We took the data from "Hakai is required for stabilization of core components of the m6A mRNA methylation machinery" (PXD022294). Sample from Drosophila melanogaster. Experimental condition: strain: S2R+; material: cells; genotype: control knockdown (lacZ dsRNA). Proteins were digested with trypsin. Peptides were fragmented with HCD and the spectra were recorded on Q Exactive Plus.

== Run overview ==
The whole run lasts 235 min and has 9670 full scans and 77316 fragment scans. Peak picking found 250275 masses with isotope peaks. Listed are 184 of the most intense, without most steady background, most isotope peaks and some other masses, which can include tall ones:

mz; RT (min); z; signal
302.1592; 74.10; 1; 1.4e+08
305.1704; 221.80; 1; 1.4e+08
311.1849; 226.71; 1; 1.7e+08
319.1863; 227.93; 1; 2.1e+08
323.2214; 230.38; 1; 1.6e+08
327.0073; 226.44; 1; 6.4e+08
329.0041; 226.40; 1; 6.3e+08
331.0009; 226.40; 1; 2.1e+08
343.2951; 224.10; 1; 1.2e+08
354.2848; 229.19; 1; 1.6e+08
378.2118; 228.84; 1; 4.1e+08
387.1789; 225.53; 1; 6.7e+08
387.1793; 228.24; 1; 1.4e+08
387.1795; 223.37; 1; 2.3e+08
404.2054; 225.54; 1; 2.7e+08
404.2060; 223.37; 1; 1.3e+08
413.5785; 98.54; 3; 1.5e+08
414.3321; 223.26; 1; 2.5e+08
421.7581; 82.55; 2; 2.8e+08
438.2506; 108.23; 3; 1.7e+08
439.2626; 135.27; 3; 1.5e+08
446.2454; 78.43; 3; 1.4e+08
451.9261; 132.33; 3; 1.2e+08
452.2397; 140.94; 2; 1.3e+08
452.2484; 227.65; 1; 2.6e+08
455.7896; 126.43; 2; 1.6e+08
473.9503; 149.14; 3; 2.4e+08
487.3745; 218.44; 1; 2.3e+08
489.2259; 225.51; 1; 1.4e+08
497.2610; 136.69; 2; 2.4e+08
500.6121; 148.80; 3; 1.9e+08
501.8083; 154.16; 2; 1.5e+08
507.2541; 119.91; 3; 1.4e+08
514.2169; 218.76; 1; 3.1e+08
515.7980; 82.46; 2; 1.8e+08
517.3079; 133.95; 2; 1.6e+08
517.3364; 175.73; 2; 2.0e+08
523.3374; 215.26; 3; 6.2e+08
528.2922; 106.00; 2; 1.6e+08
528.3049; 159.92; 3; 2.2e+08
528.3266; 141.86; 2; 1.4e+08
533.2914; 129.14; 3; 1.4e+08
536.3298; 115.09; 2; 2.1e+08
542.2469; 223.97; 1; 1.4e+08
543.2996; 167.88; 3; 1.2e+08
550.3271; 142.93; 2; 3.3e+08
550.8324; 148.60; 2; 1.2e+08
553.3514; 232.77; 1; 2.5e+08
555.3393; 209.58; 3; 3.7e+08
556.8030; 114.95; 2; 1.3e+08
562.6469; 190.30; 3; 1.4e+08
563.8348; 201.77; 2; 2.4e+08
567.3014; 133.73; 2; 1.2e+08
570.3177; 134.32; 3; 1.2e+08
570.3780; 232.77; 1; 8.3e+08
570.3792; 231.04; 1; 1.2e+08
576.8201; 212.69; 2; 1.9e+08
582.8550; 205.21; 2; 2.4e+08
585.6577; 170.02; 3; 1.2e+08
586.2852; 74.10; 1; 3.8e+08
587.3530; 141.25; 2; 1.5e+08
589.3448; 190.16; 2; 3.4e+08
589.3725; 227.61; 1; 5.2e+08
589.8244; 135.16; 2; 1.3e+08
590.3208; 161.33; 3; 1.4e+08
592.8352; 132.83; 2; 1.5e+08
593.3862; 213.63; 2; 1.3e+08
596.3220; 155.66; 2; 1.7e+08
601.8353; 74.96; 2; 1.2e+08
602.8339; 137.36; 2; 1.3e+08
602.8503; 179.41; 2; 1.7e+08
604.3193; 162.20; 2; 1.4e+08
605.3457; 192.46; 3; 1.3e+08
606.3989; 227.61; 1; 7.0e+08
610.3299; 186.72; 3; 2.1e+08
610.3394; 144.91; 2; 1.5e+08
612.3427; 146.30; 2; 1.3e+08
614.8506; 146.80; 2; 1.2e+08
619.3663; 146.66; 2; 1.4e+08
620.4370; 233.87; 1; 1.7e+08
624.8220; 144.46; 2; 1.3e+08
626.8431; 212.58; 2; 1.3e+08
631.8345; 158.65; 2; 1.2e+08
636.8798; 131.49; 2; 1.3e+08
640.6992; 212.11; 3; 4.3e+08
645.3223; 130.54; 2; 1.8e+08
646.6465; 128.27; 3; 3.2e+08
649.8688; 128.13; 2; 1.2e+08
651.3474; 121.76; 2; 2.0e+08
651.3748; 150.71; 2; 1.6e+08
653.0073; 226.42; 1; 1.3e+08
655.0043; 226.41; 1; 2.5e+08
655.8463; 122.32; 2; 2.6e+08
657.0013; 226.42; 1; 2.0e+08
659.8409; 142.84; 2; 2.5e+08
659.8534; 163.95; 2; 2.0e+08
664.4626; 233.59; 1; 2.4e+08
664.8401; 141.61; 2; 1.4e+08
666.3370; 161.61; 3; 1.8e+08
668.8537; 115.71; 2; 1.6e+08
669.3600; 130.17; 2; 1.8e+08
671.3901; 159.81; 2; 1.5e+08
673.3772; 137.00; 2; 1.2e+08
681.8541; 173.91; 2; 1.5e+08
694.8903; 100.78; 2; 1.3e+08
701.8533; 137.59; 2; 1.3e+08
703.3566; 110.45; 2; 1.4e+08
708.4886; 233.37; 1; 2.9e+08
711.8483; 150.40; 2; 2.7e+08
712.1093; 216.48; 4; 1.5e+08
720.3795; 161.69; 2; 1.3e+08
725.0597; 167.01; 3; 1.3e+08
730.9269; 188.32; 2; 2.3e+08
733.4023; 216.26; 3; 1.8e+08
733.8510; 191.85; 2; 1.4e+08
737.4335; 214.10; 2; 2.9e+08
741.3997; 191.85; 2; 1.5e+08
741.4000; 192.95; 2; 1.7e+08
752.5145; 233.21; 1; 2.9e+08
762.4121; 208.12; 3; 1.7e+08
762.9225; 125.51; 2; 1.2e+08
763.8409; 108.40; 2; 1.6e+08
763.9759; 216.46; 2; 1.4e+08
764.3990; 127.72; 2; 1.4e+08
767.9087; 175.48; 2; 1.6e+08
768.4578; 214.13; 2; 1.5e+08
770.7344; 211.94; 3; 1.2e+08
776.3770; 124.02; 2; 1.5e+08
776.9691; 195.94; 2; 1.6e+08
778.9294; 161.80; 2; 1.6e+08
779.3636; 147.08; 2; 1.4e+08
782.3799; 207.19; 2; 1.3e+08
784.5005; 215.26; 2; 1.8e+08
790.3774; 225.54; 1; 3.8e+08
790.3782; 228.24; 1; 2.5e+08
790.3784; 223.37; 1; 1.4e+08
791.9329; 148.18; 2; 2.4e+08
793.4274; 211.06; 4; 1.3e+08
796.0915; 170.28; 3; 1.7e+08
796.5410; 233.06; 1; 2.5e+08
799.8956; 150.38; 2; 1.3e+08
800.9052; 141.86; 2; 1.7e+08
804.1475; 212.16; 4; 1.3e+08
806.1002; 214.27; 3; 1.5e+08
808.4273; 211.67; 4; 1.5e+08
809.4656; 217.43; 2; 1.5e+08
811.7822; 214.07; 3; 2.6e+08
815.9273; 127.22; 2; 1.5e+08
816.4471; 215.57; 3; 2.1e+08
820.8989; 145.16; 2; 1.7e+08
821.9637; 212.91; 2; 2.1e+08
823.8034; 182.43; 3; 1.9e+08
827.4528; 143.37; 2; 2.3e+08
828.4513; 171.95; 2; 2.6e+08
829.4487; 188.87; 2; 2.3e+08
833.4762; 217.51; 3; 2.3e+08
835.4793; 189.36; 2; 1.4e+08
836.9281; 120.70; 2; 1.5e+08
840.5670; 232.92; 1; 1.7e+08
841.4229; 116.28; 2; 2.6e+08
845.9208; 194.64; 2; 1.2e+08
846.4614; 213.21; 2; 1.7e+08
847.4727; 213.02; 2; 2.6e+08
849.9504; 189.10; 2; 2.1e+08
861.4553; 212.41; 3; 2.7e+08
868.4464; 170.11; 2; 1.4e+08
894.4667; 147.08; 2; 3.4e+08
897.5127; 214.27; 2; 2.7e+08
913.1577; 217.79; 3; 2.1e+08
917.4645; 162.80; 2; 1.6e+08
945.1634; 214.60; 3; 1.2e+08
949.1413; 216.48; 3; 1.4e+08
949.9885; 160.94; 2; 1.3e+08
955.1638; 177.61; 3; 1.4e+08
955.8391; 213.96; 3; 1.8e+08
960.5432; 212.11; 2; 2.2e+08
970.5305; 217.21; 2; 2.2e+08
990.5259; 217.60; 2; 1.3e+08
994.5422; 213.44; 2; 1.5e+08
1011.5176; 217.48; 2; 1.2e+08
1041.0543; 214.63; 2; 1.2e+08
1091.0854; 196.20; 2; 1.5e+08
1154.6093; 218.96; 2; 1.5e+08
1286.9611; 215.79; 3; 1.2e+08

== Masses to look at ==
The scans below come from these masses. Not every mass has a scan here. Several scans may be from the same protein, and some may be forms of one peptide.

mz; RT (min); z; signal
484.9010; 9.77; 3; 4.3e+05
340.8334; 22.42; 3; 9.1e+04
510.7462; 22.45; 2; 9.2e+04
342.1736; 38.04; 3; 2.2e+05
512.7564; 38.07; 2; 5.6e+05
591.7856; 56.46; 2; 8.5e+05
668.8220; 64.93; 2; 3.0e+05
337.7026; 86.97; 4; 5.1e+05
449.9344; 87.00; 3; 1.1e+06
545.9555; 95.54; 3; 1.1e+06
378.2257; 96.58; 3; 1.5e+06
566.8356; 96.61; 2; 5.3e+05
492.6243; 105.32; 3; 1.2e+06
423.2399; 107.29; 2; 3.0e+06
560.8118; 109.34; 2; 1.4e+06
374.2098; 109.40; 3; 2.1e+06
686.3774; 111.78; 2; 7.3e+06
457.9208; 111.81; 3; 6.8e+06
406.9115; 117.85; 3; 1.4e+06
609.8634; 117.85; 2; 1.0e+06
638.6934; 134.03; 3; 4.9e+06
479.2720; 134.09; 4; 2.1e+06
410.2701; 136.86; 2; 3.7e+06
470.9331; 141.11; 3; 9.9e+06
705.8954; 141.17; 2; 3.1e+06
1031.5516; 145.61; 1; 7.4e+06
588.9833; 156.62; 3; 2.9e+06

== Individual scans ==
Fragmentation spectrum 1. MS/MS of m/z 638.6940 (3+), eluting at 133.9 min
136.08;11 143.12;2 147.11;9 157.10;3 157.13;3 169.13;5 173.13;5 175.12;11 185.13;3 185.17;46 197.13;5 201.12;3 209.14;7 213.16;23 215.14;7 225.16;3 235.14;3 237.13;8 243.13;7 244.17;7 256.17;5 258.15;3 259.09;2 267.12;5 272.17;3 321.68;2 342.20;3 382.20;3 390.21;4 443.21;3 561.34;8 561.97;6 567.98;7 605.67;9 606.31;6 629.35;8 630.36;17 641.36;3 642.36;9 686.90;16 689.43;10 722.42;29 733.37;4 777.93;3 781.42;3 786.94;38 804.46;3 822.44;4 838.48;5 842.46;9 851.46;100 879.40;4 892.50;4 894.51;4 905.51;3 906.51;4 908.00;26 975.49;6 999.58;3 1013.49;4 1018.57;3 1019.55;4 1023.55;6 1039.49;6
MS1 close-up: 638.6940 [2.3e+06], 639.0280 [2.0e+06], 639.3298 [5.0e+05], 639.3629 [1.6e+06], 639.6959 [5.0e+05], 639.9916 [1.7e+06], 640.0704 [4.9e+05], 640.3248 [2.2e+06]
Assignment: VLEEAIGRLEDKSSLVR
Estimated confidence: 0.99
Protein: Condensin complex subunit 1 (Cap-D2, Q9VAJ1)
Matched peaks:
* 157.13 = AI-CO internal
* 173.13 = SL-CO internal
* 175.12 = y1
* 185.13 = AI internal
* 185.17 = a2
* 201.12 = SL internal
* 213.16 = b2
* 215.14 = LE-CO internal
* 243.13 = LE internal
* 259.09 = EE internal
* 342.20 = b3
* 443.21 = LEEA internal
* 561.34 = y5
* 567.98 = y15(3+)
* 605.67 = y16(3+)
* 630.36 = y11(2+)
* 686.90 = y12(2+)
* 689.43 = y6
* 722.42 = y13(2+)
* 777.93 = y14-H2O(2+)
* 786.94 = y14(2+)
* 804.46 = y7
* 842.46 = y15-H2O(2+)
* 851.46 = y15(2+)
* 908.00 = y16(2+)

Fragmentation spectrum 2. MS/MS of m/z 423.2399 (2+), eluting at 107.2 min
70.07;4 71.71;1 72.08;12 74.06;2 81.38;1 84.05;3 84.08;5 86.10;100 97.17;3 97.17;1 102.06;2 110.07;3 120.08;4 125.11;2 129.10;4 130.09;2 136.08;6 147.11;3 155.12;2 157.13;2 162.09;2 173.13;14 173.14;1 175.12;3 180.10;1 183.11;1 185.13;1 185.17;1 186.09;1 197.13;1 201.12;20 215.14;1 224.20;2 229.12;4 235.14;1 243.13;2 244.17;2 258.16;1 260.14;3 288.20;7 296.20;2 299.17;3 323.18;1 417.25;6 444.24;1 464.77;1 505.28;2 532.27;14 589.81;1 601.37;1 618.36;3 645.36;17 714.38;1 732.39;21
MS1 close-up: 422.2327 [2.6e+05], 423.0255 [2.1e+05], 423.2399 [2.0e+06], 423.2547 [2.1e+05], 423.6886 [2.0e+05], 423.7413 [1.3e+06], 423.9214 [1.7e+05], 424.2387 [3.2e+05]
Assignment: LSIDELR
Estimated confidence: 0.98
Protein: Condensin complex subunit 1 (Cap-D2, Q9VAJ1)
Matched peaks:
* 84.05 = imm E-H2O
* 86.10 = imm L/I
* 102.06 = imm E
* 173.13 = a2
* 175.12 = y1
* 183.11 = b2-H2O
* 201.12 = b2
* 215.14 = EL-CO internal
* 229.12 = ID internal
* 243.13 = EL internal
* 288.20 = y2
* 296.20 = b3-H2O
* 323.18 = y5(2+)
* 417.25 = y3
* 532.27 = y4
* 645.36 = y5
* 714.38 = y6-H2O
* 732.39 = y6

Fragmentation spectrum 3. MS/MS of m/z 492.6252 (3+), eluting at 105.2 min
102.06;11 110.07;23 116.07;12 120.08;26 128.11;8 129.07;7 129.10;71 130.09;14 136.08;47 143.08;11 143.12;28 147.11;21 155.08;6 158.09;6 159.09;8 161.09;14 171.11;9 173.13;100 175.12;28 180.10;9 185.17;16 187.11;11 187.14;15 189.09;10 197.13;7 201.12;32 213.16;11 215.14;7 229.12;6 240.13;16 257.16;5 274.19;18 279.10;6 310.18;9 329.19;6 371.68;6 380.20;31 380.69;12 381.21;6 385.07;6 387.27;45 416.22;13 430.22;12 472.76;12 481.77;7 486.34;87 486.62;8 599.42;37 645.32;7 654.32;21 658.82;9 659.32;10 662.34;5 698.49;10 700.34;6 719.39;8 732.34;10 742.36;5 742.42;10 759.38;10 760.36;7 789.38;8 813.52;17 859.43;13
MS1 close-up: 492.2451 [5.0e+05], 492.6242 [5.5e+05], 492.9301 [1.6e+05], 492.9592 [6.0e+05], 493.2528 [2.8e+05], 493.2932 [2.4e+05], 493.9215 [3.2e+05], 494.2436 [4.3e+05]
Assignment: EKNYKDVIVLVR
Estimated confidence: 0.99
Protein: Condensin complex subunit 1 (Cap-D2, Q9VAJ1)
Matched peaks:
* 102.06 = a1
* 136.08 = imm Y
* 158.09 = y1-NH3
* 175.12 = y1
* 240.13 = b2-H2O
* 257.16 = y2-NH3
* 274.19 = y2
* 380.69 = b6-H2O(2+)
* 387.27 = y3
* 430.22 = b7-H2O(2+)
* 486.34 = y4
* 486.62 = parent-H2O(3+)
* 599.42 = y5
* 698.49 = y6
* 760.36 = b6-H2O
* 813.52 = y7
* 859.43 = b7-H2O

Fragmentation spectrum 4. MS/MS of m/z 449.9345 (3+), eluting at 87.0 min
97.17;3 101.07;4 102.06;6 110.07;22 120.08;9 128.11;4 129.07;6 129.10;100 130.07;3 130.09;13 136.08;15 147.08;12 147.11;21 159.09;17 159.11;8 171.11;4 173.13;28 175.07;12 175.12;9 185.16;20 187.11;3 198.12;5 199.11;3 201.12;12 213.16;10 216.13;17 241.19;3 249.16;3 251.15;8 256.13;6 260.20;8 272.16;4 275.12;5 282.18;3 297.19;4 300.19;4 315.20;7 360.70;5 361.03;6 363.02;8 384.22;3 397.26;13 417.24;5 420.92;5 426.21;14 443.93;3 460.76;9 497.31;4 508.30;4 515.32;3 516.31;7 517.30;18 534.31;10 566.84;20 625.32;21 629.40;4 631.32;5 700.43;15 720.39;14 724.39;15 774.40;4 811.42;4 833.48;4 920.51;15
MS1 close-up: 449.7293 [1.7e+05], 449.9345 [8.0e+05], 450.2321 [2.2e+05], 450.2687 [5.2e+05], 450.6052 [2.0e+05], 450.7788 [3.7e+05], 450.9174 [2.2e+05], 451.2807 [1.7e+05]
Assignment: SKVLSIWHHLK
Estimated confidence: 0.99
Protein: Condensin complex subunit 1 (Cap-D2, Q9VAJ1)
Matched peaks:
* 110.07 = imm H
* 129.10 = y1-H2O
* 130.09 = y1-NH3
* 147.11 = y1
* 159.09 = imm W
* 198.12 = b2-H2O
* 199.11 = b2-NH3
* 216.13 = b2
* 249.16 = b5-H2O(2+)
* 260.20 = y2
* 282.18 = VLS-H2O internal
* 297.19 = b3-H2O
* 300.19 = VLS internal
* 315.20 = b3
* 360.70 = y5(2+)
* 397.26 = y3
* 417.24 = y6(2+)
* 420.92 = y10(3+)
* 443.93 = parent-H2O(3+)
* 460.76 = y7(2+)
* 497.31 = b5-H2O
* 508.30 = y8-H2O(2+)
* 515.32 = b5
* 517.30 = y8(2+)
* 534.31 = y4
* 566.84 = y9(2+)
* 720.39 = y5
* 833.48 = y6
* 920.51 = y7

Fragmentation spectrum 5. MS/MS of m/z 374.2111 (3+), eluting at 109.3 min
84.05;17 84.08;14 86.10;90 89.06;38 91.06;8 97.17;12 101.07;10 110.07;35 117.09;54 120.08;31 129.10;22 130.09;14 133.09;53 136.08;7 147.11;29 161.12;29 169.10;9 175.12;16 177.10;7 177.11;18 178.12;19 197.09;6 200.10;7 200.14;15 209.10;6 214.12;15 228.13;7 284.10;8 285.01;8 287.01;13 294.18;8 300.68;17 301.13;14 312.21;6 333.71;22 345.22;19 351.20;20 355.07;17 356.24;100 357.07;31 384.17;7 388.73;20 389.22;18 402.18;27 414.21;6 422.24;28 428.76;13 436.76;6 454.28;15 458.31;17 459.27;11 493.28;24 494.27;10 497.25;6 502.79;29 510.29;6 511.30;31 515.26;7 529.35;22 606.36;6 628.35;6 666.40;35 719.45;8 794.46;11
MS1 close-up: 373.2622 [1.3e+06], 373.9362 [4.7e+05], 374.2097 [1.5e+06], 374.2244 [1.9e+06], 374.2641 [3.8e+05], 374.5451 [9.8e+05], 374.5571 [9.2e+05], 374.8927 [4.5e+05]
Assignment: TYHLLAAGFK
Estimated confidence: 0.99
Protein: Condensin complex subunit 1 (Cap-D2, Q9VAJ1)
Matched peaks:
* 84.08 = imm K-NH3
* 86.10 = imm L/I
* 110.07 = imm H
* 120.08 = imm F
* 129.10 = y1-H2O
* 130.09 = y1-NH3
* 136.08 = imm Y
* 147.11 = y1
* 200.10 = AAG internal
* 294.18 = y2
* 351.20 = y3
* 384.17 = b3-H2O
* 402.18 = b3
* 414.21 = YHL internal
* 422.24 = y4
* 428.76 = y8(2+)
* 493.28 = y5
* 497.25 = b4-H2O
* 510.29 = y9(2+)
* 515.26 = b4
* 606.36 = y6
* 628.35 = b5
* 719.45 = y7
Likely interfering peptide: VNLQHALGLR (3+, m/z 374.22): y1 175.12, b2 214.12, y3 345.22, y4 458.31, y5 529.35, y6 666.40, y7 794.46

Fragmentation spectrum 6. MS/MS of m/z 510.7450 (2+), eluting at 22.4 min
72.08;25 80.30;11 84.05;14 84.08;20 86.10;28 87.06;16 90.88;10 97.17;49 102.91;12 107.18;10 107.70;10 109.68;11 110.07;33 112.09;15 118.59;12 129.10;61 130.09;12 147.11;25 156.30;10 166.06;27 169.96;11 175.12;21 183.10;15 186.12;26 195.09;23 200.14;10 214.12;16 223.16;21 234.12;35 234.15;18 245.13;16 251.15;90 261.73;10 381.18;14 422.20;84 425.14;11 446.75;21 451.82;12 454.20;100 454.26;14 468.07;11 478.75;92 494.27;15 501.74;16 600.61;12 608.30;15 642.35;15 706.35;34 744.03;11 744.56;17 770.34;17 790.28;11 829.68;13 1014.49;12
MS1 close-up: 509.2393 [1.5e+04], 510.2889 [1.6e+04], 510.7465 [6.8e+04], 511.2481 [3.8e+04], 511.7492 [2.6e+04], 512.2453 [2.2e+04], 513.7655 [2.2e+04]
Assignment: LHEM[Oxidation]LM[Oxidation]SK
Estimated confidence: 0.99
Protein: Condensin complex subunit 1 (Cap-D2, Q9VAJ1)
Matched peaks:
* 84.05 = imm E-H2O
* 84.08 = imm K-NH3
* 86.10 = imm L/I
* 110.07 = imm H
* 129.10 = y1-H2O
* 130.09 = y1-NH3
* 147.11 = y1
* 223.16 = a2
* 234.15 = y2
* 251.15 = b2
* 381.18 = y3
* 422.20 = y7-CH4SO(2+)
* 454.20 = y7(2+)
* 478.75 = parent-CH4SO(2+)
* 494.27 = y4
* 501.74 = parent-H2O(2+)
* 706.35 = y6-CH4SO
* 770.34 = y6

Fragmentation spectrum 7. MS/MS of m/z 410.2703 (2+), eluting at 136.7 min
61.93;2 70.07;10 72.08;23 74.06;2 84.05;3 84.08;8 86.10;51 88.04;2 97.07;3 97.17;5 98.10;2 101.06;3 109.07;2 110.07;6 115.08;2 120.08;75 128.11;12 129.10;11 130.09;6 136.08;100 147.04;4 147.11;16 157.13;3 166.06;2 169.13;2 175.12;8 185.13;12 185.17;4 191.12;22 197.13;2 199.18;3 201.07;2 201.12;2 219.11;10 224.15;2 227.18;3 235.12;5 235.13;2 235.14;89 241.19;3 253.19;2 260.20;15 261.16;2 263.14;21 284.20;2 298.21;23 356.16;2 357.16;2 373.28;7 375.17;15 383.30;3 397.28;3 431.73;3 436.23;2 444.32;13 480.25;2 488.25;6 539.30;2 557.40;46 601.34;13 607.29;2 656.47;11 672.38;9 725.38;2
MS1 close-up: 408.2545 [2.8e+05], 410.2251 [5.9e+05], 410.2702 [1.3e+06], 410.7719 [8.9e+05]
Assignment: YVIALLK
Estimated confidence: 0.50
Lower-ranked matches: YVLALLK (0.50)
The sequence fits with Ile and with Leu.
Protein: Condensin complex subunit 1 (Cap-D2, Q9VAJ1)
Matched peaks (best match):
* 72.08 = imm V
* 84.08 = imm K-NH3
* 86.10 = imm L/I
* 129.10 = y1-H2O
* 130.09 = y1-NH3
* 136.08 = imm Y
* 147.11 = y1
* 157.13 = IA-CO internal
* 185.13 = IA internal
* 199.18 = LL-CO internal
* 227.18 = LL internal
* 235.14 = a2
* 260.20 = y2
* 263.14 = b2
* 284.20 = VIA internal
* 298.21 = IAL internal
* 373.28 = y3
* 397.28 = VIAL internal
* 444.32 = y4
* 557.40 = y5
* 656.47 = y6

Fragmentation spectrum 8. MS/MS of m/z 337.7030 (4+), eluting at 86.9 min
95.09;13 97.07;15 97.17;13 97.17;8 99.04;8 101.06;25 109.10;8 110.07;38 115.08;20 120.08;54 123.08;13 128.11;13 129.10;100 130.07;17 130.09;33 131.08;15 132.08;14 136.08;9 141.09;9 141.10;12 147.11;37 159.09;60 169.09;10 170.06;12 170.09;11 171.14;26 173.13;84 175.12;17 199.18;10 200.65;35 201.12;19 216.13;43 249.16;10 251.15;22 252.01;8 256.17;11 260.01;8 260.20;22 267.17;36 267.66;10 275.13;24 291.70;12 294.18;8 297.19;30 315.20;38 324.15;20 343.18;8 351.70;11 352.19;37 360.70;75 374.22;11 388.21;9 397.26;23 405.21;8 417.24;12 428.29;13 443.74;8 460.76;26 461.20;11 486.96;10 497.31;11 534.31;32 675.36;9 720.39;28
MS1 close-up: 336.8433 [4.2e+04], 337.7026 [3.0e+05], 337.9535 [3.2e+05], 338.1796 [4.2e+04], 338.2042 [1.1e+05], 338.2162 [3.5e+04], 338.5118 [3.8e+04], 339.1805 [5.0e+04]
Same neutral mass as scan 4, in a different charge state and at about the same time. Recurring here: that scan's y1, y2, y3, y4, y5, y5(2+), y6(2+) and y7(2+).
Assignment: SKVLSIWHHLK
Estimated confidence: 0.99
Protein: Condensin complex subunit 1 (Cap-D2, Q9VAJ1)
Matched peaks:
* 110.07 = imm H
* 129.10 = y1-H2O
* 130.09 = y1-NH3
* 147.11 = y1
* 159.09 = imm W
* 173.13 = LS-CO internal
* 201.12 = LS internal
* 216.13 = b2
* 249.16 = b5-H2O(2+)
* 251.15 = HL internal
* 260.20 = y2
* 267.66 = y4(2+)
* 275.13 = HH internal
* 297.19 = b3-H2O
* 315.20 = b3
* 324.15 = WH internal
* 352.19 = y5-NH3(2+)
* 360.70 = y5(2+)
* 388.21 = HHL internal
* 397.26 = y3
* 417.24 = y6(2+)
* 428.29 = b4
* 460.76 = y7(2+)
* 461.20 = WHH internal
* 497.31 = b5-H2O
* 534.31 = y4
* 720.39 = y5

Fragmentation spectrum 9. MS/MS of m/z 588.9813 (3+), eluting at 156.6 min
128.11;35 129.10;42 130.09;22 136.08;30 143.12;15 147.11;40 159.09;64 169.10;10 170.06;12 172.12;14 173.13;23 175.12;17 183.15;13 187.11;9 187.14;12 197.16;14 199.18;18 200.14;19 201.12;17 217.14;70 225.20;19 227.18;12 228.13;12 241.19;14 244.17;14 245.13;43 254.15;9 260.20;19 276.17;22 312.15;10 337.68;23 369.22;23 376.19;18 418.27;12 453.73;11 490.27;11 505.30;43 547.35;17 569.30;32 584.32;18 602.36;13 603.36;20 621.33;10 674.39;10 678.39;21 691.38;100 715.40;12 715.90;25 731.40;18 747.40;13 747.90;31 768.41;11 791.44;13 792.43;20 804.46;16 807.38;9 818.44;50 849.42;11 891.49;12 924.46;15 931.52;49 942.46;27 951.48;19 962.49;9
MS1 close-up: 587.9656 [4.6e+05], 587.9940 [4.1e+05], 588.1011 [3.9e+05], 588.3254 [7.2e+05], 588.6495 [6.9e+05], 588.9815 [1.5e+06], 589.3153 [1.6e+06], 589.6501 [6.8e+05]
Assignment: KVDFLAGNQNMSSLLK
Estimated confidence: 0.90
Protein: Condensin complex subunit 1 (Cap-D2, Q9VAJ1)
Matched peaks:
* 129.10 = y1-H2O
* 130.09 = y1-NH3
* 147.11 = y1
* 187.14 = y3(2+)
* 260.20 = y2
* 490.27 = b4
* 547.35 = y5
* 603.36 = b5
* 674.39 = b6
* 678.39 = y6
* 792.43 = y7

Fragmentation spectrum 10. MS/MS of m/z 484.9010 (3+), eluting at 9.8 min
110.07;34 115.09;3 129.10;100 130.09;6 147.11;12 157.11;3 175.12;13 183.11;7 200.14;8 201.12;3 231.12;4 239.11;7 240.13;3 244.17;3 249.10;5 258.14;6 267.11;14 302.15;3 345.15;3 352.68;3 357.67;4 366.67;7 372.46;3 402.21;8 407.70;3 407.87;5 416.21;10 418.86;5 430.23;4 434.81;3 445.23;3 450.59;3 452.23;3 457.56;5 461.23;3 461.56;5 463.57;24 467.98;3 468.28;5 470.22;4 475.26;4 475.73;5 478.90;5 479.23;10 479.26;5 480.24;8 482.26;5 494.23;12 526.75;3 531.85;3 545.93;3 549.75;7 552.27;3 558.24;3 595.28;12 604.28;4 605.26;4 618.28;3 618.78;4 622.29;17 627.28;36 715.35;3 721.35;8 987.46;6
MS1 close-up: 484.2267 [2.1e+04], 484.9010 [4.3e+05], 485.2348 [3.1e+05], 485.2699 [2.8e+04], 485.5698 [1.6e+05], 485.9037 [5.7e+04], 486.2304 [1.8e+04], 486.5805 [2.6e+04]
Assignment: AKHEHEVQAM[Oxidation]EK
Estimated confidence: 0.99
Protein: Condensin complex subunit 1 (Cap-D2, Q9VAJ1)
Matched peaks:
* 110.07 = imm H
* 129.10 = y1-H2O
* 130.09 = y1-NH3
* 147.11 = y1
* 183.11 = b2-NH3
* 200.14 = b2
* 239.11 = HE-CO internal
* 249.10 = HE-H2O internal
* 258.14 = y2-H2O
* 267.11 = HE internal
* 302.15 = b5(2+)
* 357.67 = b6-H2O(2+)
* 366.67 = b6(2+)
* 407.70 = b7-NH3(2+)
* 416.21 = b7(2+)
* 430.23 = y4-CH4SO
* 461.23 = y11(3+)
* 461.56 = y11(3+) 13C
* 463.57 = parent-CH4SO(3+)
* 478.90 = parent-H2O(3+)
* 479.23 = parent-NH3(3+)
* 480.24 = b8(2+)
* 494.23 = y4
* 549.75 = y9-H2O(2+)
* 595.28 = y10-CH4SO(2+)
* 604.28 = y5-H2O
* 605.26 = y5-NH3
* 618.28 = y10-H2O(2+)
* 618.78 = y10-NH3(2+)
* 622.29 = y5
* 627.28 = y10(2+)
* 721.35 = y6
* 987.46 = y8

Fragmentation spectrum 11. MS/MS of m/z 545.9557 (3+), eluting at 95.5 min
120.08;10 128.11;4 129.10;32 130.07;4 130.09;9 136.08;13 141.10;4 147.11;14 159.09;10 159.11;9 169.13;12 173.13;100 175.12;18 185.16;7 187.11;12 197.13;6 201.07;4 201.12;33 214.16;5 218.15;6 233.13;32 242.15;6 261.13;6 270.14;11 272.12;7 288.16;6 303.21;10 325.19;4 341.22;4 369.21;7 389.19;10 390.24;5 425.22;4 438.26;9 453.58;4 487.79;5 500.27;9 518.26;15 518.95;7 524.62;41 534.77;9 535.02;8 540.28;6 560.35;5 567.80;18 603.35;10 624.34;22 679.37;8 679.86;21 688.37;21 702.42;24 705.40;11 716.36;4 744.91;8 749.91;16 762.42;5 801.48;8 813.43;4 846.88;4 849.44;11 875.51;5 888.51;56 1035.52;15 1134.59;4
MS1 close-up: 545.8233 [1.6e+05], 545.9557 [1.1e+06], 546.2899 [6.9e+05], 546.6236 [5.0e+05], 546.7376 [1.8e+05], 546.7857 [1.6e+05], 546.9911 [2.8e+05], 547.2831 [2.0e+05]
Assignment: M[Oxidation]LQLVWSSDKEKR
Estimated confidence: 0.99
Protein: Condensin complex subunit 1 (Cap-D2, Q9VAJ1)
Matched peaks:
* 159.09 = imm W
* 175.12 = y1
* 197.13 = b2-CH4SO
* 233.13 = a2
* 261.13 = b2
* 303.21 = y2
* 325.19 = b3-CH4SO
* 341.22 = QLV internal
* 389.19 = b3
* 425.22 = y7(2+)
* 518.26 = y8(2+)
* 524.62 = parent-CH4SO(3+)
* 540.28 = parent-NH3(3+)
* 560.35 = y4
* 567.80 = y9(2+)
* 624.34 = y10(2+)
* 679.37 = y11-H2O(2+)
* 679.86 = y11-NH3(2+)
* 688.37 = y11(2+)
* 744.91 = y12(2+)
* 762.42 = y6
* 849.44 = y7
* 1035.52 = y8
* 1134.59 = y9

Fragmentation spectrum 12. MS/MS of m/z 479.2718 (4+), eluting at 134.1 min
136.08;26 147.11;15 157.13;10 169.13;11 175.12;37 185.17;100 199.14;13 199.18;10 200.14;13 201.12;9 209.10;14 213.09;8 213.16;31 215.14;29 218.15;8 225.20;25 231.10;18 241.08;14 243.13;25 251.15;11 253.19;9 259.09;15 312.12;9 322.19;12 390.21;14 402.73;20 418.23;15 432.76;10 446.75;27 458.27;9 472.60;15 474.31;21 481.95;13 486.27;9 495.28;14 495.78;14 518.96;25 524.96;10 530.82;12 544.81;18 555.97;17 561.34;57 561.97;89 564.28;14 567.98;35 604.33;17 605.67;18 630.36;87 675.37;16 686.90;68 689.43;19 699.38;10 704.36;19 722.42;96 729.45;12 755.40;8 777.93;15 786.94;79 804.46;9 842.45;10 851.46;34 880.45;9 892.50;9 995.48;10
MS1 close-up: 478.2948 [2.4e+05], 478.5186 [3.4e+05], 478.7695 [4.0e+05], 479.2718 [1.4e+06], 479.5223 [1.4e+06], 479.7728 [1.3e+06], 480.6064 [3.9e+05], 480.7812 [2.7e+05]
The same neutral mass as scan 1, at another charge and at about the same time. The peaks in common include that scan's y7, y11(2+), y12(2+), y13(2+), y14(2+), y15(2+), y15(3+) and y16(3+).
Assignment: VLEEAIGRLEDKSSLVR
Estimated confidence: 0.99
Protein: Condensin complex subunit 1 (Cap-D2, Q9VAJ1)
Matched peaks:
* 175.12 = y1
* 185.17 = a2
* 201.12 = SL internal
* 213.16 = b2
* 215.14 = LE-CO internal
* 231.10 = EE-CO internal
* 241.08 = EE-H2O internal
* 243.13 = LE internal
* 259.09 = EE internal
* 402.73 = y7(2+)
* 458.27 = y12(3+)
* 474.31 = y4
* 481.95 = y13(3+)
* 524.96 = y14(3+)
* 561.34 = y5
* 567.98 = y15(3+)
* 605.67 = y16(3+)
* 630.36 = y11(2+)
* 686.90 = y12(2+)
* 689.43 = y6
* 722.42 = y13(2+)
* 755.40 = b14-H2O(2+)
* 777.93 = y14-H2O(2+)
* 786.94 = y14(2+)
* 804.46 = y7
* 842.45 = y15-H2O(2+)
* 851.46 = y15(2+)

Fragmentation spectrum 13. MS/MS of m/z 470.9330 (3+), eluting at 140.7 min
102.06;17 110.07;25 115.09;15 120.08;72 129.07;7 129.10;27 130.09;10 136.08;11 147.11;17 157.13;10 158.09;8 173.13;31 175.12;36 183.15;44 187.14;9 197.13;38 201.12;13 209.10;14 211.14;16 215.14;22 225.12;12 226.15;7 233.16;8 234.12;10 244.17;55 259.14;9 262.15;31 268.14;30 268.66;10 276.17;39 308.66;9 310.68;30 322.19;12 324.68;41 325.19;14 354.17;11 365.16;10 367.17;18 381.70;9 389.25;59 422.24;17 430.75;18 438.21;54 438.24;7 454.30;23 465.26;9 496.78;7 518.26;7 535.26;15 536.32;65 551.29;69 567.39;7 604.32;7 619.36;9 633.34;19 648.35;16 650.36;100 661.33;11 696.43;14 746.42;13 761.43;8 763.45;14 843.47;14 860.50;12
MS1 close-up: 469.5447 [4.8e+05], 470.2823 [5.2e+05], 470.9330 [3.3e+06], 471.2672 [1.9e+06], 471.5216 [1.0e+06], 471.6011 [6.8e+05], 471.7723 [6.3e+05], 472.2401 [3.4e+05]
Assignment: TQHAIPLNFLTR
Estimated confidence: 0.99
Protein: Condensin complex subunit 1 (Cap-D2, Q9VAJ1)
Matched peaks:
* 110.07 = imm H
* 120.08 = imm F
* 158.09 = y1-NH3
* 175.12 = y1
* 183.15 = IP-CO internal
* 187.14 = LT-CO internal
* 197.13 = LT-H2O internal
* 209.10 = HA internal
* 211.14 = IP internal
* 215.14 = LT internal
* 259.14 = y2-NH3
* 268.66 = y4(2+)
* 276.17 = y2
* 322.19 = HAI internal
* 324.68 = b6(2+)
* 325.19 = PLN internal
* 367.17 = b3
* 389.25 = y3
* 422.24 = y7-NH3(2+)
* 430.75 = y7(2+)
* 438.21 = b4
* 438.24 = b8(2+)
* 465.26 = parent-NH3(3+)
* 536.32 = y4
* 551.29 = b5
* 633.34 = y5-NH3
* 648.35 = b6
* 650.36 = y5
* 746.42 = y6-NH3
* 761.43 = b7
* 763.45 = y6
* 843.47 = y7-NH3
* 860.50 = y7

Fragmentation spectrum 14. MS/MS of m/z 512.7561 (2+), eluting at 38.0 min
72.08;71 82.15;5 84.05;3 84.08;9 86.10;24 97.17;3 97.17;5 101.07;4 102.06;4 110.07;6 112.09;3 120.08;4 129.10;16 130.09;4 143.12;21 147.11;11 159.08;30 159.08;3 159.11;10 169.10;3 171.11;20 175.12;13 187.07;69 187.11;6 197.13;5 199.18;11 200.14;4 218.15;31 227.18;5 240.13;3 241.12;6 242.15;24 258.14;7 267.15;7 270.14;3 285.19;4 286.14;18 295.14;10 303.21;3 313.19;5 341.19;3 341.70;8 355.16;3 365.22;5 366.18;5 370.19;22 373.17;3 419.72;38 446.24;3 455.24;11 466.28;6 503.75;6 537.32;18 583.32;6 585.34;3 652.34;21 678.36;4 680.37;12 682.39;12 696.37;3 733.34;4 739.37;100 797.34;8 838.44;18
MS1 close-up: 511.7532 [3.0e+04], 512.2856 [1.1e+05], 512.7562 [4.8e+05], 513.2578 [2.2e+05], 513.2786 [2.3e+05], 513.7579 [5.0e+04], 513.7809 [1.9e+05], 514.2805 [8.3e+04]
Assignment: DAVSDAYKR
Estimated confidence: 0.99
Protein: Condensin complex subunit 1 (Cap-D2, Q9VAJ1)
Matched peaks:
* 72.08 = imm V
* 84.08 = imm K-NH3
* 112.09 = imm R-NH3
* 143.12 = AV-CO internal
* 159.08 = a2
* 159.11 = VS-CO internal
* 169.10 = VS-H2O internal
* 171.11 = AV internal
* 175.12 = y1
* 187.07 = b2
* 187.11 = VS internal
* 258.14 = a3
* 286.14 = b3
* 303.21 = y2
* 355.16 = b4-H2O
* 370.19 = y6(2+)
* 373.17 = b4
* 419.72 = y7(2+)
* 446.24 = y8-H2O(2+)
* 455.24 = y8(2+)
* 466.28 = y3
* 503.75 = parent-H2O(2+)
* 537.32 = y4
* 652.34 = y5
* 739.37 = y6
* 838.44 = y7

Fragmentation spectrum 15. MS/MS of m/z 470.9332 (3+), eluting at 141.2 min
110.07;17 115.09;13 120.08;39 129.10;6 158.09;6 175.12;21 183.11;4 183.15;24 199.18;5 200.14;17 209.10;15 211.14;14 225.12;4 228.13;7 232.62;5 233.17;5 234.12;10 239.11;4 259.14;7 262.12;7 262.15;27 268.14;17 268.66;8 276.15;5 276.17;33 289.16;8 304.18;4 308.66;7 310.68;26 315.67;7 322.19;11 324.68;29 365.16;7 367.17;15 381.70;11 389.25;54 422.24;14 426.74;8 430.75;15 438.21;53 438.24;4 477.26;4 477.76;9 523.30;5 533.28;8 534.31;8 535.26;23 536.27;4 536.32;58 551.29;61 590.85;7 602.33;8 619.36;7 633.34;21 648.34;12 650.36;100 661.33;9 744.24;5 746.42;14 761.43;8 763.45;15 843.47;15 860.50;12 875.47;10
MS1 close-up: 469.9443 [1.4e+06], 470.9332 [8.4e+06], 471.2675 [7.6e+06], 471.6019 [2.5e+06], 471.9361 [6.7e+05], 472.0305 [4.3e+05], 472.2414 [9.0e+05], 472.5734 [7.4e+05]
The same precursor as scan 13 and at about the same time. Recurring here: scan 13's y2, y3, y4, y4(2+), y5, y6, y7 and y7(2+).
Assignment: TQHAIPLNFLTR
Estimated confidence: 0.99
Protein: Condensin complex subunit 1 (Cap-D2, Q9VAJ1)
Matched peaks:
* 110.07 = imm H
* 120.08 = imm F
* 158.09 = y1-NH3
* 175.12 = y1
* 183.15 = IP-CO internal
* 200.14 = LN-CO internal
* 209.10 = HA internal
* 211.14 = IP internal
* 228.13 = LN internal
* 234.12 = NF-CO internal
* 259.14 = y2-NH3
* 262.12 = NF internal
* 268.66 = y4(2+)
* 276.15 = b5(2+)
* 276.17 = y2
* 315.67 = b6-H2O(2+)
* 322.19 = HAI internal
* 324.68 = b6(2+)
* 367.17 = b3
* 389.25 = y3
* 422.24 = y7-NH3(2+)
* 430.75 = y7(2+)
* 438.21 = b4
* 438.24 = b8(2+)
* 523.30 = a5
* 533.28 = b5-H2O
* 536.32 = y4
* 551.29 = b5
* 633.34 = y5-NH3
* 648.34 = b6
* 650.36 = y5
* 746.42 = y6-NH3
* 761.43 = b7
* 763.45 = y6
* 843.47 = y7-NH3
* 860.50 = y7
* 875.47 = b8

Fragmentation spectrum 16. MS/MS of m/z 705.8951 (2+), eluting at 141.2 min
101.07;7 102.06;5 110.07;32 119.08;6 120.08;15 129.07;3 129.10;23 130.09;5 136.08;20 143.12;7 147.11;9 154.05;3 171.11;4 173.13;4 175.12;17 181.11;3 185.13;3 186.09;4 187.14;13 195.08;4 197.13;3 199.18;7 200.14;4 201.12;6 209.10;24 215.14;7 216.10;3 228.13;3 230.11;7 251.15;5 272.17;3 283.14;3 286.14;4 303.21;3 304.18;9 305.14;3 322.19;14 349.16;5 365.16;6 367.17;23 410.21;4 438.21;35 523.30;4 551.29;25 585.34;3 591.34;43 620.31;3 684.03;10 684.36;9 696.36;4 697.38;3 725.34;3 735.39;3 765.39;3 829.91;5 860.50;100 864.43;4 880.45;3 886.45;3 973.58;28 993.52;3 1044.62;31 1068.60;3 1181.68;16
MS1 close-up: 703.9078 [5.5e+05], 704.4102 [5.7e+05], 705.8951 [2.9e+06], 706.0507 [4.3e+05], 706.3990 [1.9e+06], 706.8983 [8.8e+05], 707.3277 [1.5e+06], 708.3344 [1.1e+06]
The same neutral mass as scan 13, at another charge. Recurring here: scan 13's b3, b4, b5, y1 and y7.
Assignment: TQHAIPLNFLTR
Estimated confidence: 0.90
Protein: Condensin complex subunit 1 (Cap-D2, Q9VAJ1)
Matched peaks:
* 101.07 = imm Q
* 110.07 = imm H
* 120.08 = imm F
* 175.12 = y1
* 181.11 = HA-CO internal
* 185.13 = AI internal
* 187.14 = LT-CO internal
* 197.13 = LT-H2O internal
* 200.14 = LN-CO internal
* 209.10 = HA internal
* 215.14 = LT internal
* 228.13 = LN internal
* 230.11 = b2
* 322.19 = HAI internal
* 349.16 = b3-H2O
* 367.17 = b3
* 410.21 = a4
* 438.21 = b4
* 523.30 = a5
* 551.29 = b5
* 591.34 = y10(2+)
* 697.38 = parent-NH3(2+)
* 860.50 = y7
* 973.58 = y8
* 1044.62 = y9
* 1181.68 = y10

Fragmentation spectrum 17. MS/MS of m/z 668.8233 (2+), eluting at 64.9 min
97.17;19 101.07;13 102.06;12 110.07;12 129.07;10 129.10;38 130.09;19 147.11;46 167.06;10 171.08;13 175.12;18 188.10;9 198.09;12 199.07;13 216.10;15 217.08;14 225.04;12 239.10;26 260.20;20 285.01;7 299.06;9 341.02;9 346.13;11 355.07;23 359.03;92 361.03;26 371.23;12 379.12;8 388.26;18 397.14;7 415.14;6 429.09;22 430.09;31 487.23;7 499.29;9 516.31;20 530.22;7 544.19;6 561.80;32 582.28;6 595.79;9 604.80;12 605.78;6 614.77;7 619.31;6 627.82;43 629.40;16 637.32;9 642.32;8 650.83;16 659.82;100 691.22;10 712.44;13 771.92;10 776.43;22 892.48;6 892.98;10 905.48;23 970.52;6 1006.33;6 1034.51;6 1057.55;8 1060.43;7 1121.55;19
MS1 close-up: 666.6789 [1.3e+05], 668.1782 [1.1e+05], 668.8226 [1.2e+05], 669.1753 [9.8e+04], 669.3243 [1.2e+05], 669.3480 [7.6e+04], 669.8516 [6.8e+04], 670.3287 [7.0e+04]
Assignment: QSSEEM[Oxidation]LQQIK
Estimated confidence: 0.99
Protein: Condensin complex subunit 1 (Cap-D2, Q9VAJ1)
Matched peaks:
* 101.07 = a1
* 102.06 = imm E
* 129.10 = y1-H2O
* 130.09 = y1-NH3
* 147.11 = y1
* 188.10 = a2
* 198.09 = b2-H2O
* 199.07 = b2-NH3
* 216.10 = b2
* 217.08 = SE internal
* 260.20 = y2
* 346.13 = SEE internal
* 371.23 = y3-NH3
* 388.26 = y3
* 415.14 = b4-NH3
* 499.29 = y4-NH3
* 516.31 = y4
* 544.19 = b5-NH3
* 595.79 = y10-H2O(2+)
* 604.80 = y10(2+)
* 629.40 = y5
* 659.82 = parent-H2O(2+)
* 691.22 = b6-NH3
* 712.44 = y6-CH4SO
* 776.43 = y6
* 905.48 = y7
* 970.52 = y8-CH4SO
* 1057.55 = y9-CH4SO
* 1060.43 = b9-NH3
* 1121.55 = y9

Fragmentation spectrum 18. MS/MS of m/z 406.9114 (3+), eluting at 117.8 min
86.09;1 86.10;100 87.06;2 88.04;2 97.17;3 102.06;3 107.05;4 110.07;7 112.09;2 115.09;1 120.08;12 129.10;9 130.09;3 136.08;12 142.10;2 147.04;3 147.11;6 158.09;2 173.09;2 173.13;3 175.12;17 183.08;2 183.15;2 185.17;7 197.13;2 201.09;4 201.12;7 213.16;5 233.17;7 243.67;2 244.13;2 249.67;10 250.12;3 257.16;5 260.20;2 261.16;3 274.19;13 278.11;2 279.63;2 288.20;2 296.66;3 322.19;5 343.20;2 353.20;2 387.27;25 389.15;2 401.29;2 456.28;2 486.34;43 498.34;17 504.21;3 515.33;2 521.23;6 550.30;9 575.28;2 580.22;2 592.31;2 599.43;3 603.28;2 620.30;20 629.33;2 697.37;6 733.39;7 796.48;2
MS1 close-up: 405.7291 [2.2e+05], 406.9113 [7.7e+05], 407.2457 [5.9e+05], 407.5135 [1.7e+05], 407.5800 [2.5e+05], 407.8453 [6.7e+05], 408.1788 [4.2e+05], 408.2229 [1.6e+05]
Compared with scan 3, this peptide measures about 257.14 Da lighter. The peaks in common include that scan's y1, y2, y3, y4 and y5.
Assignment: NYKDVIVLVR
Estimated confidence: 0.99
Protein: Condensin complex subunit 1 (Cap-D2, Q9VAJ1)
Matched peaks:
* 86.10 = imm L/I
* 87.06 = a1
* 88.04 = imm D
* 112.09 = imm R-NH3
* 136.08 = imm Y
* 158.09 = y1-NH3
* 175.12 = y1
* 185.17 = VI-CO internal
* 213.16 = VI internal
* 243.67 = y4(2+)
* 244.13 = KD internal
* 250.12 = a2
* 257.16 = y2-NH3
* 274.19 = y2
* 278.11 = b2
* 343.20 = KDV internal
* 387.27 = y3
* 456.28 = KDVI internal
* 486.34 = y4
* 504.21 = b4-NH3
* 521.23 = b4
* 592.31 = a5
* 599.43 = y5
* 603.28 = b5-NH3
* 620.30 = b5
* 733.39 = b6

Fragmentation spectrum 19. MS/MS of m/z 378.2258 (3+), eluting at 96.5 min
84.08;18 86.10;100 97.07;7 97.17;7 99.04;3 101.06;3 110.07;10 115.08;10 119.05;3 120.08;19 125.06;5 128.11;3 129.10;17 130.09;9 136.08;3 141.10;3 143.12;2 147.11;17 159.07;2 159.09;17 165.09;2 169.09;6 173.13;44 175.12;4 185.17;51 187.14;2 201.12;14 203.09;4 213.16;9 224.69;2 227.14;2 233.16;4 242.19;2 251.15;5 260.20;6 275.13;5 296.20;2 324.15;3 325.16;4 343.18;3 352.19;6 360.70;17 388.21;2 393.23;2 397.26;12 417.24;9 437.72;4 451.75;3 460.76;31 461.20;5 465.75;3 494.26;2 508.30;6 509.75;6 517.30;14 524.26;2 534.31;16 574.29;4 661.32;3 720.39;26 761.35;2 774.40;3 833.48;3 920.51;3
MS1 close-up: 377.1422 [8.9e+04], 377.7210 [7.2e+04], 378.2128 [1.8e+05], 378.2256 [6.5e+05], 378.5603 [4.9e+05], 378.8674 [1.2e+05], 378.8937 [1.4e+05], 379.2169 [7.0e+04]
Against scan 4, the neutral mass is about 215.13 Da lighter. Shared peaks include that scan's y4, y5, y5(2+), y6, y6(2+), y7, y7(2+) and y8(2+).
Assignment: VLSIWHHLK
Estimated confidence: 0.99
Protein: Condensin complex subunit 1 (Cap-D2, Q9VAJ1)
Matched peaks:
* 84.08 = imm K-NH3
* 86.10 = imm L/I
* 110.07 = imm H
* 129.10 = y1-H2O
* 130.09 = y1-NH3
* 147.11 = y1
* 159.09 = imm W
* 173.13 = LS-CO internal
* 185.17 = a2
* 201.12 = LS internal
* 213.16 = b2
* 242.19 = y2-H2O
* 251.15 = HL internal
* 260.20 = y2
* 275.13 = HH internal
* 324.15 = WH internal
* 352.19 = y5-NH3(2+)
* 360.70 = y5(2+)
* 388.21 = HHL internal
* 397.26 = y3
* 417.24 = y6(2+)
* 451.75 = y7-H2O(2+)
* 460.76 = y7(2+)
* 461.20 = WHH internal
* 508.30 = y8-H2O(2+)
* 517.30 = y8(2+)
* 524.26 = SIWH internal
* 534.31 = y4
* 574.29 = IWHH internal
* 720.39 = y5
* 833.48 = y6
* 920.51 = y7

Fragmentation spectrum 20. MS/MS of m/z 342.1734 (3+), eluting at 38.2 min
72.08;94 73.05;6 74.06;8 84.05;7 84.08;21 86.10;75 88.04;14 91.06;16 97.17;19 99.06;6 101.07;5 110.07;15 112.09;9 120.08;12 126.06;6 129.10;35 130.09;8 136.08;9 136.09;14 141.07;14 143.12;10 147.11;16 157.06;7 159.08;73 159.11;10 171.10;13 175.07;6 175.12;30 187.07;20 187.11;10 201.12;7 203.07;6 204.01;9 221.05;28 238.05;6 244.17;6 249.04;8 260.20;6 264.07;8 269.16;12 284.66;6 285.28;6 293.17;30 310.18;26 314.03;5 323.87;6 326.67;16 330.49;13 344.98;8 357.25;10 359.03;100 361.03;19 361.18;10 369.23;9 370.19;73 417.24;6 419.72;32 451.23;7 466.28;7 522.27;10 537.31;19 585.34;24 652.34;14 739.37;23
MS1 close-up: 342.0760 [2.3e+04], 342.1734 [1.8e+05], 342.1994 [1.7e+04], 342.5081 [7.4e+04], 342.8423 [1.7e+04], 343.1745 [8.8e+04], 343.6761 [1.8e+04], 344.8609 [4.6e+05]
The same neutral mass as scan 14, at another charge and at about the same time. Shared peaks include scan 14's b2, y1, y3, y4, y5, y6, y6(2+) and y7(2+).
Assignment: DAVSDAYKR
Estimated confidence: 0.99
Protein: Condensin complex subunit 1 (Cap-D2, Q9VAJ1)
Matched peaks:
* 72.08 = imm V
* 84.08 = imm K-NH3
* 88.04 = a1
* 112.09 = imm R-NH3
* 136.08 = imm Y
* 159.08 = a2
* 175.12 = y1
* 187.07 = b2
* 269.16 = y4(2+)
* 326.67 = y5(2+)
* 361.18 = y6-H2O(2+)
* 370.19 = y6(2+)
* 419.72 = y7(2+)
* 466.28 = y3
* 537.31 = y4
* 652.34 = y5
* 739.37 = y6

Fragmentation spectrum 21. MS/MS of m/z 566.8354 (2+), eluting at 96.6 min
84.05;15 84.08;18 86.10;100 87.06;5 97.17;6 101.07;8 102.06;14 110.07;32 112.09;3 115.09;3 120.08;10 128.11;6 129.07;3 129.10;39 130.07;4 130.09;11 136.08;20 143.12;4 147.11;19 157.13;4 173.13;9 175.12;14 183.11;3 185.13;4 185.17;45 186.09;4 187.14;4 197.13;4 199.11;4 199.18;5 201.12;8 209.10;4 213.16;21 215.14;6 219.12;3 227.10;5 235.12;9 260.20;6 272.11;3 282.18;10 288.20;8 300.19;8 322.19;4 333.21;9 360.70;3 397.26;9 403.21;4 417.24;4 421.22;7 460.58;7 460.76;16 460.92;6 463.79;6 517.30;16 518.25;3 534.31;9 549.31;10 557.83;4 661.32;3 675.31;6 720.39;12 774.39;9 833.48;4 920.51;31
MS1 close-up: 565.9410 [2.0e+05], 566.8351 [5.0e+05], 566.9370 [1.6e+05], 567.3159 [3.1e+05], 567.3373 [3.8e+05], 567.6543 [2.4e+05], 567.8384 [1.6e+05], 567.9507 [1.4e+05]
Same neutral mass as scan 19, at another charge and at about the same time. Shared peaks include scan 19's y4, y5, y5(2+), y6, y6(2+), y7, y7(2+) and y8(2+).
Assignment: VLSIWHHLK
Estimated confidence: 0.99
Protein: Condensin complex subunit 1 (Cap-D2, Q9VAJ1)
Matched peaks:
* 84.08 = imm K-NH3
* 86.10 = imm L/I
* 110.07 = imm H
* 129.10 = y1-H2O
* 130.09 = y1-NH3
* 147.11 = y1
* 173.13 = LS-CO internal
* 183.11 = LS-H2O internal
* 185.17 = a2
* 201.12 = LS internal
* 213.16 = b2
* 260.20 = y2
* 282.18 = b3-H2O
* 300.19 = b3
* 360.70 = y5(2+)
* 397.26 = y3
* 417.24 = y6(2+)
* 460.76 = y7(2+)
* 517.30 = y8(2+)
* 534.31 = y4
* 557.83 = parent-H2O(2+)
* 720.39 = y5
* 833.48 = y6
* 920.51 = y7

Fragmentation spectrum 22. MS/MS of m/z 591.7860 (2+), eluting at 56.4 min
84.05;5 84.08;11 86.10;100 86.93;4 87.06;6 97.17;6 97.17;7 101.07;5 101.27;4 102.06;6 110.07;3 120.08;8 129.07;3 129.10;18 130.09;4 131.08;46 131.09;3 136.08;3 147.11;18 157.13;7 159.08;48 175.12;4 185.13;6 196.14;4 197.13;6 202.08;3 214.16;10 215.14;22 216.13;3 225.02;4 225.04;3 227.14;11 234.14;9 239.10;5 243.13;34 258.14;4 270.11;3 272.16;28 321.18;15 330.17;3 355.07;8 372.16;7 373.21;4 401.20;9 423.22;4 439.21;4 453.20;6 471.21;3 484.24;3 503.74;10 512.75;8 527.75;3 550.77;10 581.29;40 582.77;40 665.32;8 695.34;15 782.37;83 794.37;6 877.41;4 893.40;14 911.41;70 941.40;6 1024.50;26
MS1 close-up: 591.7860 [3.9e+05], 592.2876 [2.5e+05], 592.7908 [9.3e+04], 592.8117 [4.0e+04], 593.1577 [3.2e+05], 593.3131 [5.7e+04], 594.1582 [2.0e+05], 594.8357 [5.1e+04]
Assignment: SALESNPYSSK
Estimated confidence: 0.99
Protein: Condensin complex subunit 1 (Cap-D2, Q9VAJ1)
Matched peaks:
* 84.05 = imm E-H2O
* 84.08 = imm K-NH3
* 86.10 = imm L/I
* 87.06 = imm N
* 102.06 = imm E
* 129.10 = y1-H2O
* 130.09 = y1-NH3
* 131.08 = a2
* 136.08 = imm Y
* 147.11 = y1
* 157.13 = AL-CO internal
* 159.08 = b2
* 185.13 = AL internal
* 202.08 = SN internal
* 215.14 = LE-CO internal
* 216.13 = y2-H2O
* 234.14 = y2
* 243.13 = LE internal
* 272.16 = b3
* 321.18 = y3
* 330.17 = LES internal
* 373.21 = a4
* 401.20 = b4
* 484.24 = y4
* 503.74 = y9-H2O(2+)
* 512.75 = y9(2+)
* 581.29 = y5
* 695.34 = y6
* 782.37 = y7
* 893.40 = y8-H2O
* 911.41 = y8
* 1024.50 = y9

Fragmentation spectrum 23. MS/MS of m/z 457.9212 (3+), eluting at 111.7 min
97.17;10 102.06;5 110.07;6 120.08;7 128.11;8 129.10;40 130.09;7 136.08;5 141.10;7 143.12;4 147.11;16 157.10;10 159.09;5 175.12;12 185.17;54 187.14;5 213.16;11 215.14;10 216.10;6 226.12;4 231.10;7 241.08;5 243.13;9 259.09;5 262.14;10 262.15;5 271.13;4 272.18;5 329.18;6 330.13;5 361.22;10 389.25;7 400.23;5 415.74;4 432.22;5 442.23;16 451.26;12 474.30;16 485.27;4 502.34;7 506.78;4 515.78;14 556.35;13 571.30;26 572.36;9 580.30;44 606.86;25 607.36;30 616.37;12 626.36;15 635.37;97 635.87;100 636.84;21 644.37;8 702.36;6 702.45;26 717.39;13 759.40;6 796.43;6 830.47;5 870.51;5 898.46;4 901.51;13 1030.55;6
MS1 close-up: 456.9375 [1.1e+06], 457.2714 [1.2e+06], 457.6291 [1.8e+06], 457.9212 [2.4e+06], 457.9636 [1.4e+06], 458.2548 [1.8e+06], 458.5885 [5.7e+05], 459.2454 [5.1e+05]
Compared with scan 12, the neutral mass is about 542.32 Da lighter. Shared peaks include that scan's b2. Moved by the same mass, divided by the ion's charge: scan 12's y6 to 147.11 (y1 here), y7 to 262.14 (y2 here), y12(2+) to 415.74 (y7(2+) here), y13(2+) to 451.26 (y8(2+) here), y14(2+) to 515.78 (y9(2+) here).
Assignment: VLEEAIGRLEDK
Estimated confidence: 0.99
Protein: Condensin complex subunit 1 (Cap-D2, Q9VAJ1)
Matched peaks:
* 102.06 = imm E
* 129.10 = y1-H2O
* 130.09 = y1-NH3
* 147.11 = y1
* 185.17 = a2
* 213.16 = b2
* 262.14 = y2
* 330.13 = EEA internal
* 415.74 = y7(2+)
* 451.26 = y8(2+)
* 506.78 = y9-H2O(2+)
* 515.78 = y9(2+)
* 571.30 = y10-H2O(2+)
* 580.30 = y10(2+)
* 636.84 = y11(2+)
* 717.39 = y6
* 830.47 = y7
* 901.51 = y8
* 1030.55 = y9
Likely interfering peptide: VKTNLISLLNKK (3+, m/z 457.63): y3 389.25, y4 502.34, b5 556.35, y6 702.45

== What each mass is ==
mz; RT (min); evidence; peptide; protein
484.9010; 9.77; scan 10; AKHEHEVQAM[Oxidation]EK; Cap-D2
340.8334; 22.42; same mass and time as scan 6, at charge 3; LHEM[Oxidation]LM[Oxidation]SK; Cap-D2
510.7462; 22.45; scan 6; LHEM[Oxidation]LM[Oxidation]SK; Cap-D2
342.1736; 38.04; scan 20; DAVSDAYKR; Cap-D2
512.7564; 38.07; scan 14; DAVSDAYKR; Cap-D2
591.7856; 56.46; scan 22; SALESNPYSSK; Cap-D2
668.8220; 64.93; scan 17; QSSEEM[Oxidation]LQQIK; Cap-D2
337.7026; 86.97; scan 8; SKVLSIWHHLK; Cap-D2
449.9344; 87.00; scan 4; SKVLSIWHHLK; Cap-D2
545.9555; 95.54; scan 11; M[Oxidation]LQLVWSSDKEKR; Cap-D2
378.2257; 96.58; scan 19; VLSIWHHLK; Cap-D2
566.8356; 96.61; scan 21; VLSIWHHLK; Cap-D2
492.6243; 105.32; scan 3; EKNYKDVIVLVR; Cap-D2
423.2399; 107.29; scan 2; LSIDELR; Cap-D2
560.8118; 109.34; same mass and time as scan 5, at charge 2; TYHLLAAGFK; Cap-D2
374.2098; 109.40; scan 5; TYHLLAAGFK; Cap-D2
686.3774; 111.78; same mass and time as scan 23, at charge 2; VLEEAIGRLEDK; Cap-D2
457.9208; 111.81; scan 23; VLEEAIGRLEDK; Cap-D2
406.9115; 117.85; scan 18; NYKDVIVLVR; Cap-D2
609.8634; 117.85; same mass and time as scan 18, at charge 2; NYKDVIVLVR; Cap-D2
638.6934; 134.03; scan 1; VLEEAIGRLEDKSSLVR; Cap-D2
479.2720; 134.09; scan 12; VLEEAIGRLEDKSSLVR; Cap-D2
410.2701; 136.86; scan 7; YVIALLK (I or L uncertain); Cap-D2
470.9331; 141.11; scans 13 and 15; TQHAIPLNFLTR; Cap-D2
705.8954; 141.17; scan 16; TQHAIPLNFLTR; Cap-D2
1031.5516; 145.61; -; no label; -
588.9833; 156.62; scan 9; KVDFLAGNQNMSSLLK; Cap-D2

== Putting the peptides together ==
- Scans 1, 2, 3, 4, 5, 6, 7, 8, 9, 10, 11, 12, 13, 14, 15, 16, 17, 18, 19, 20, 21, 22 and 23: 17 peptides of Condensin complex subunit 1 (Cap-D2, Q9VAJ1). These scans cover residues 385-424, 433-462, 523-550, 557-584, 606-613 and 643-664 of its 1380 residues.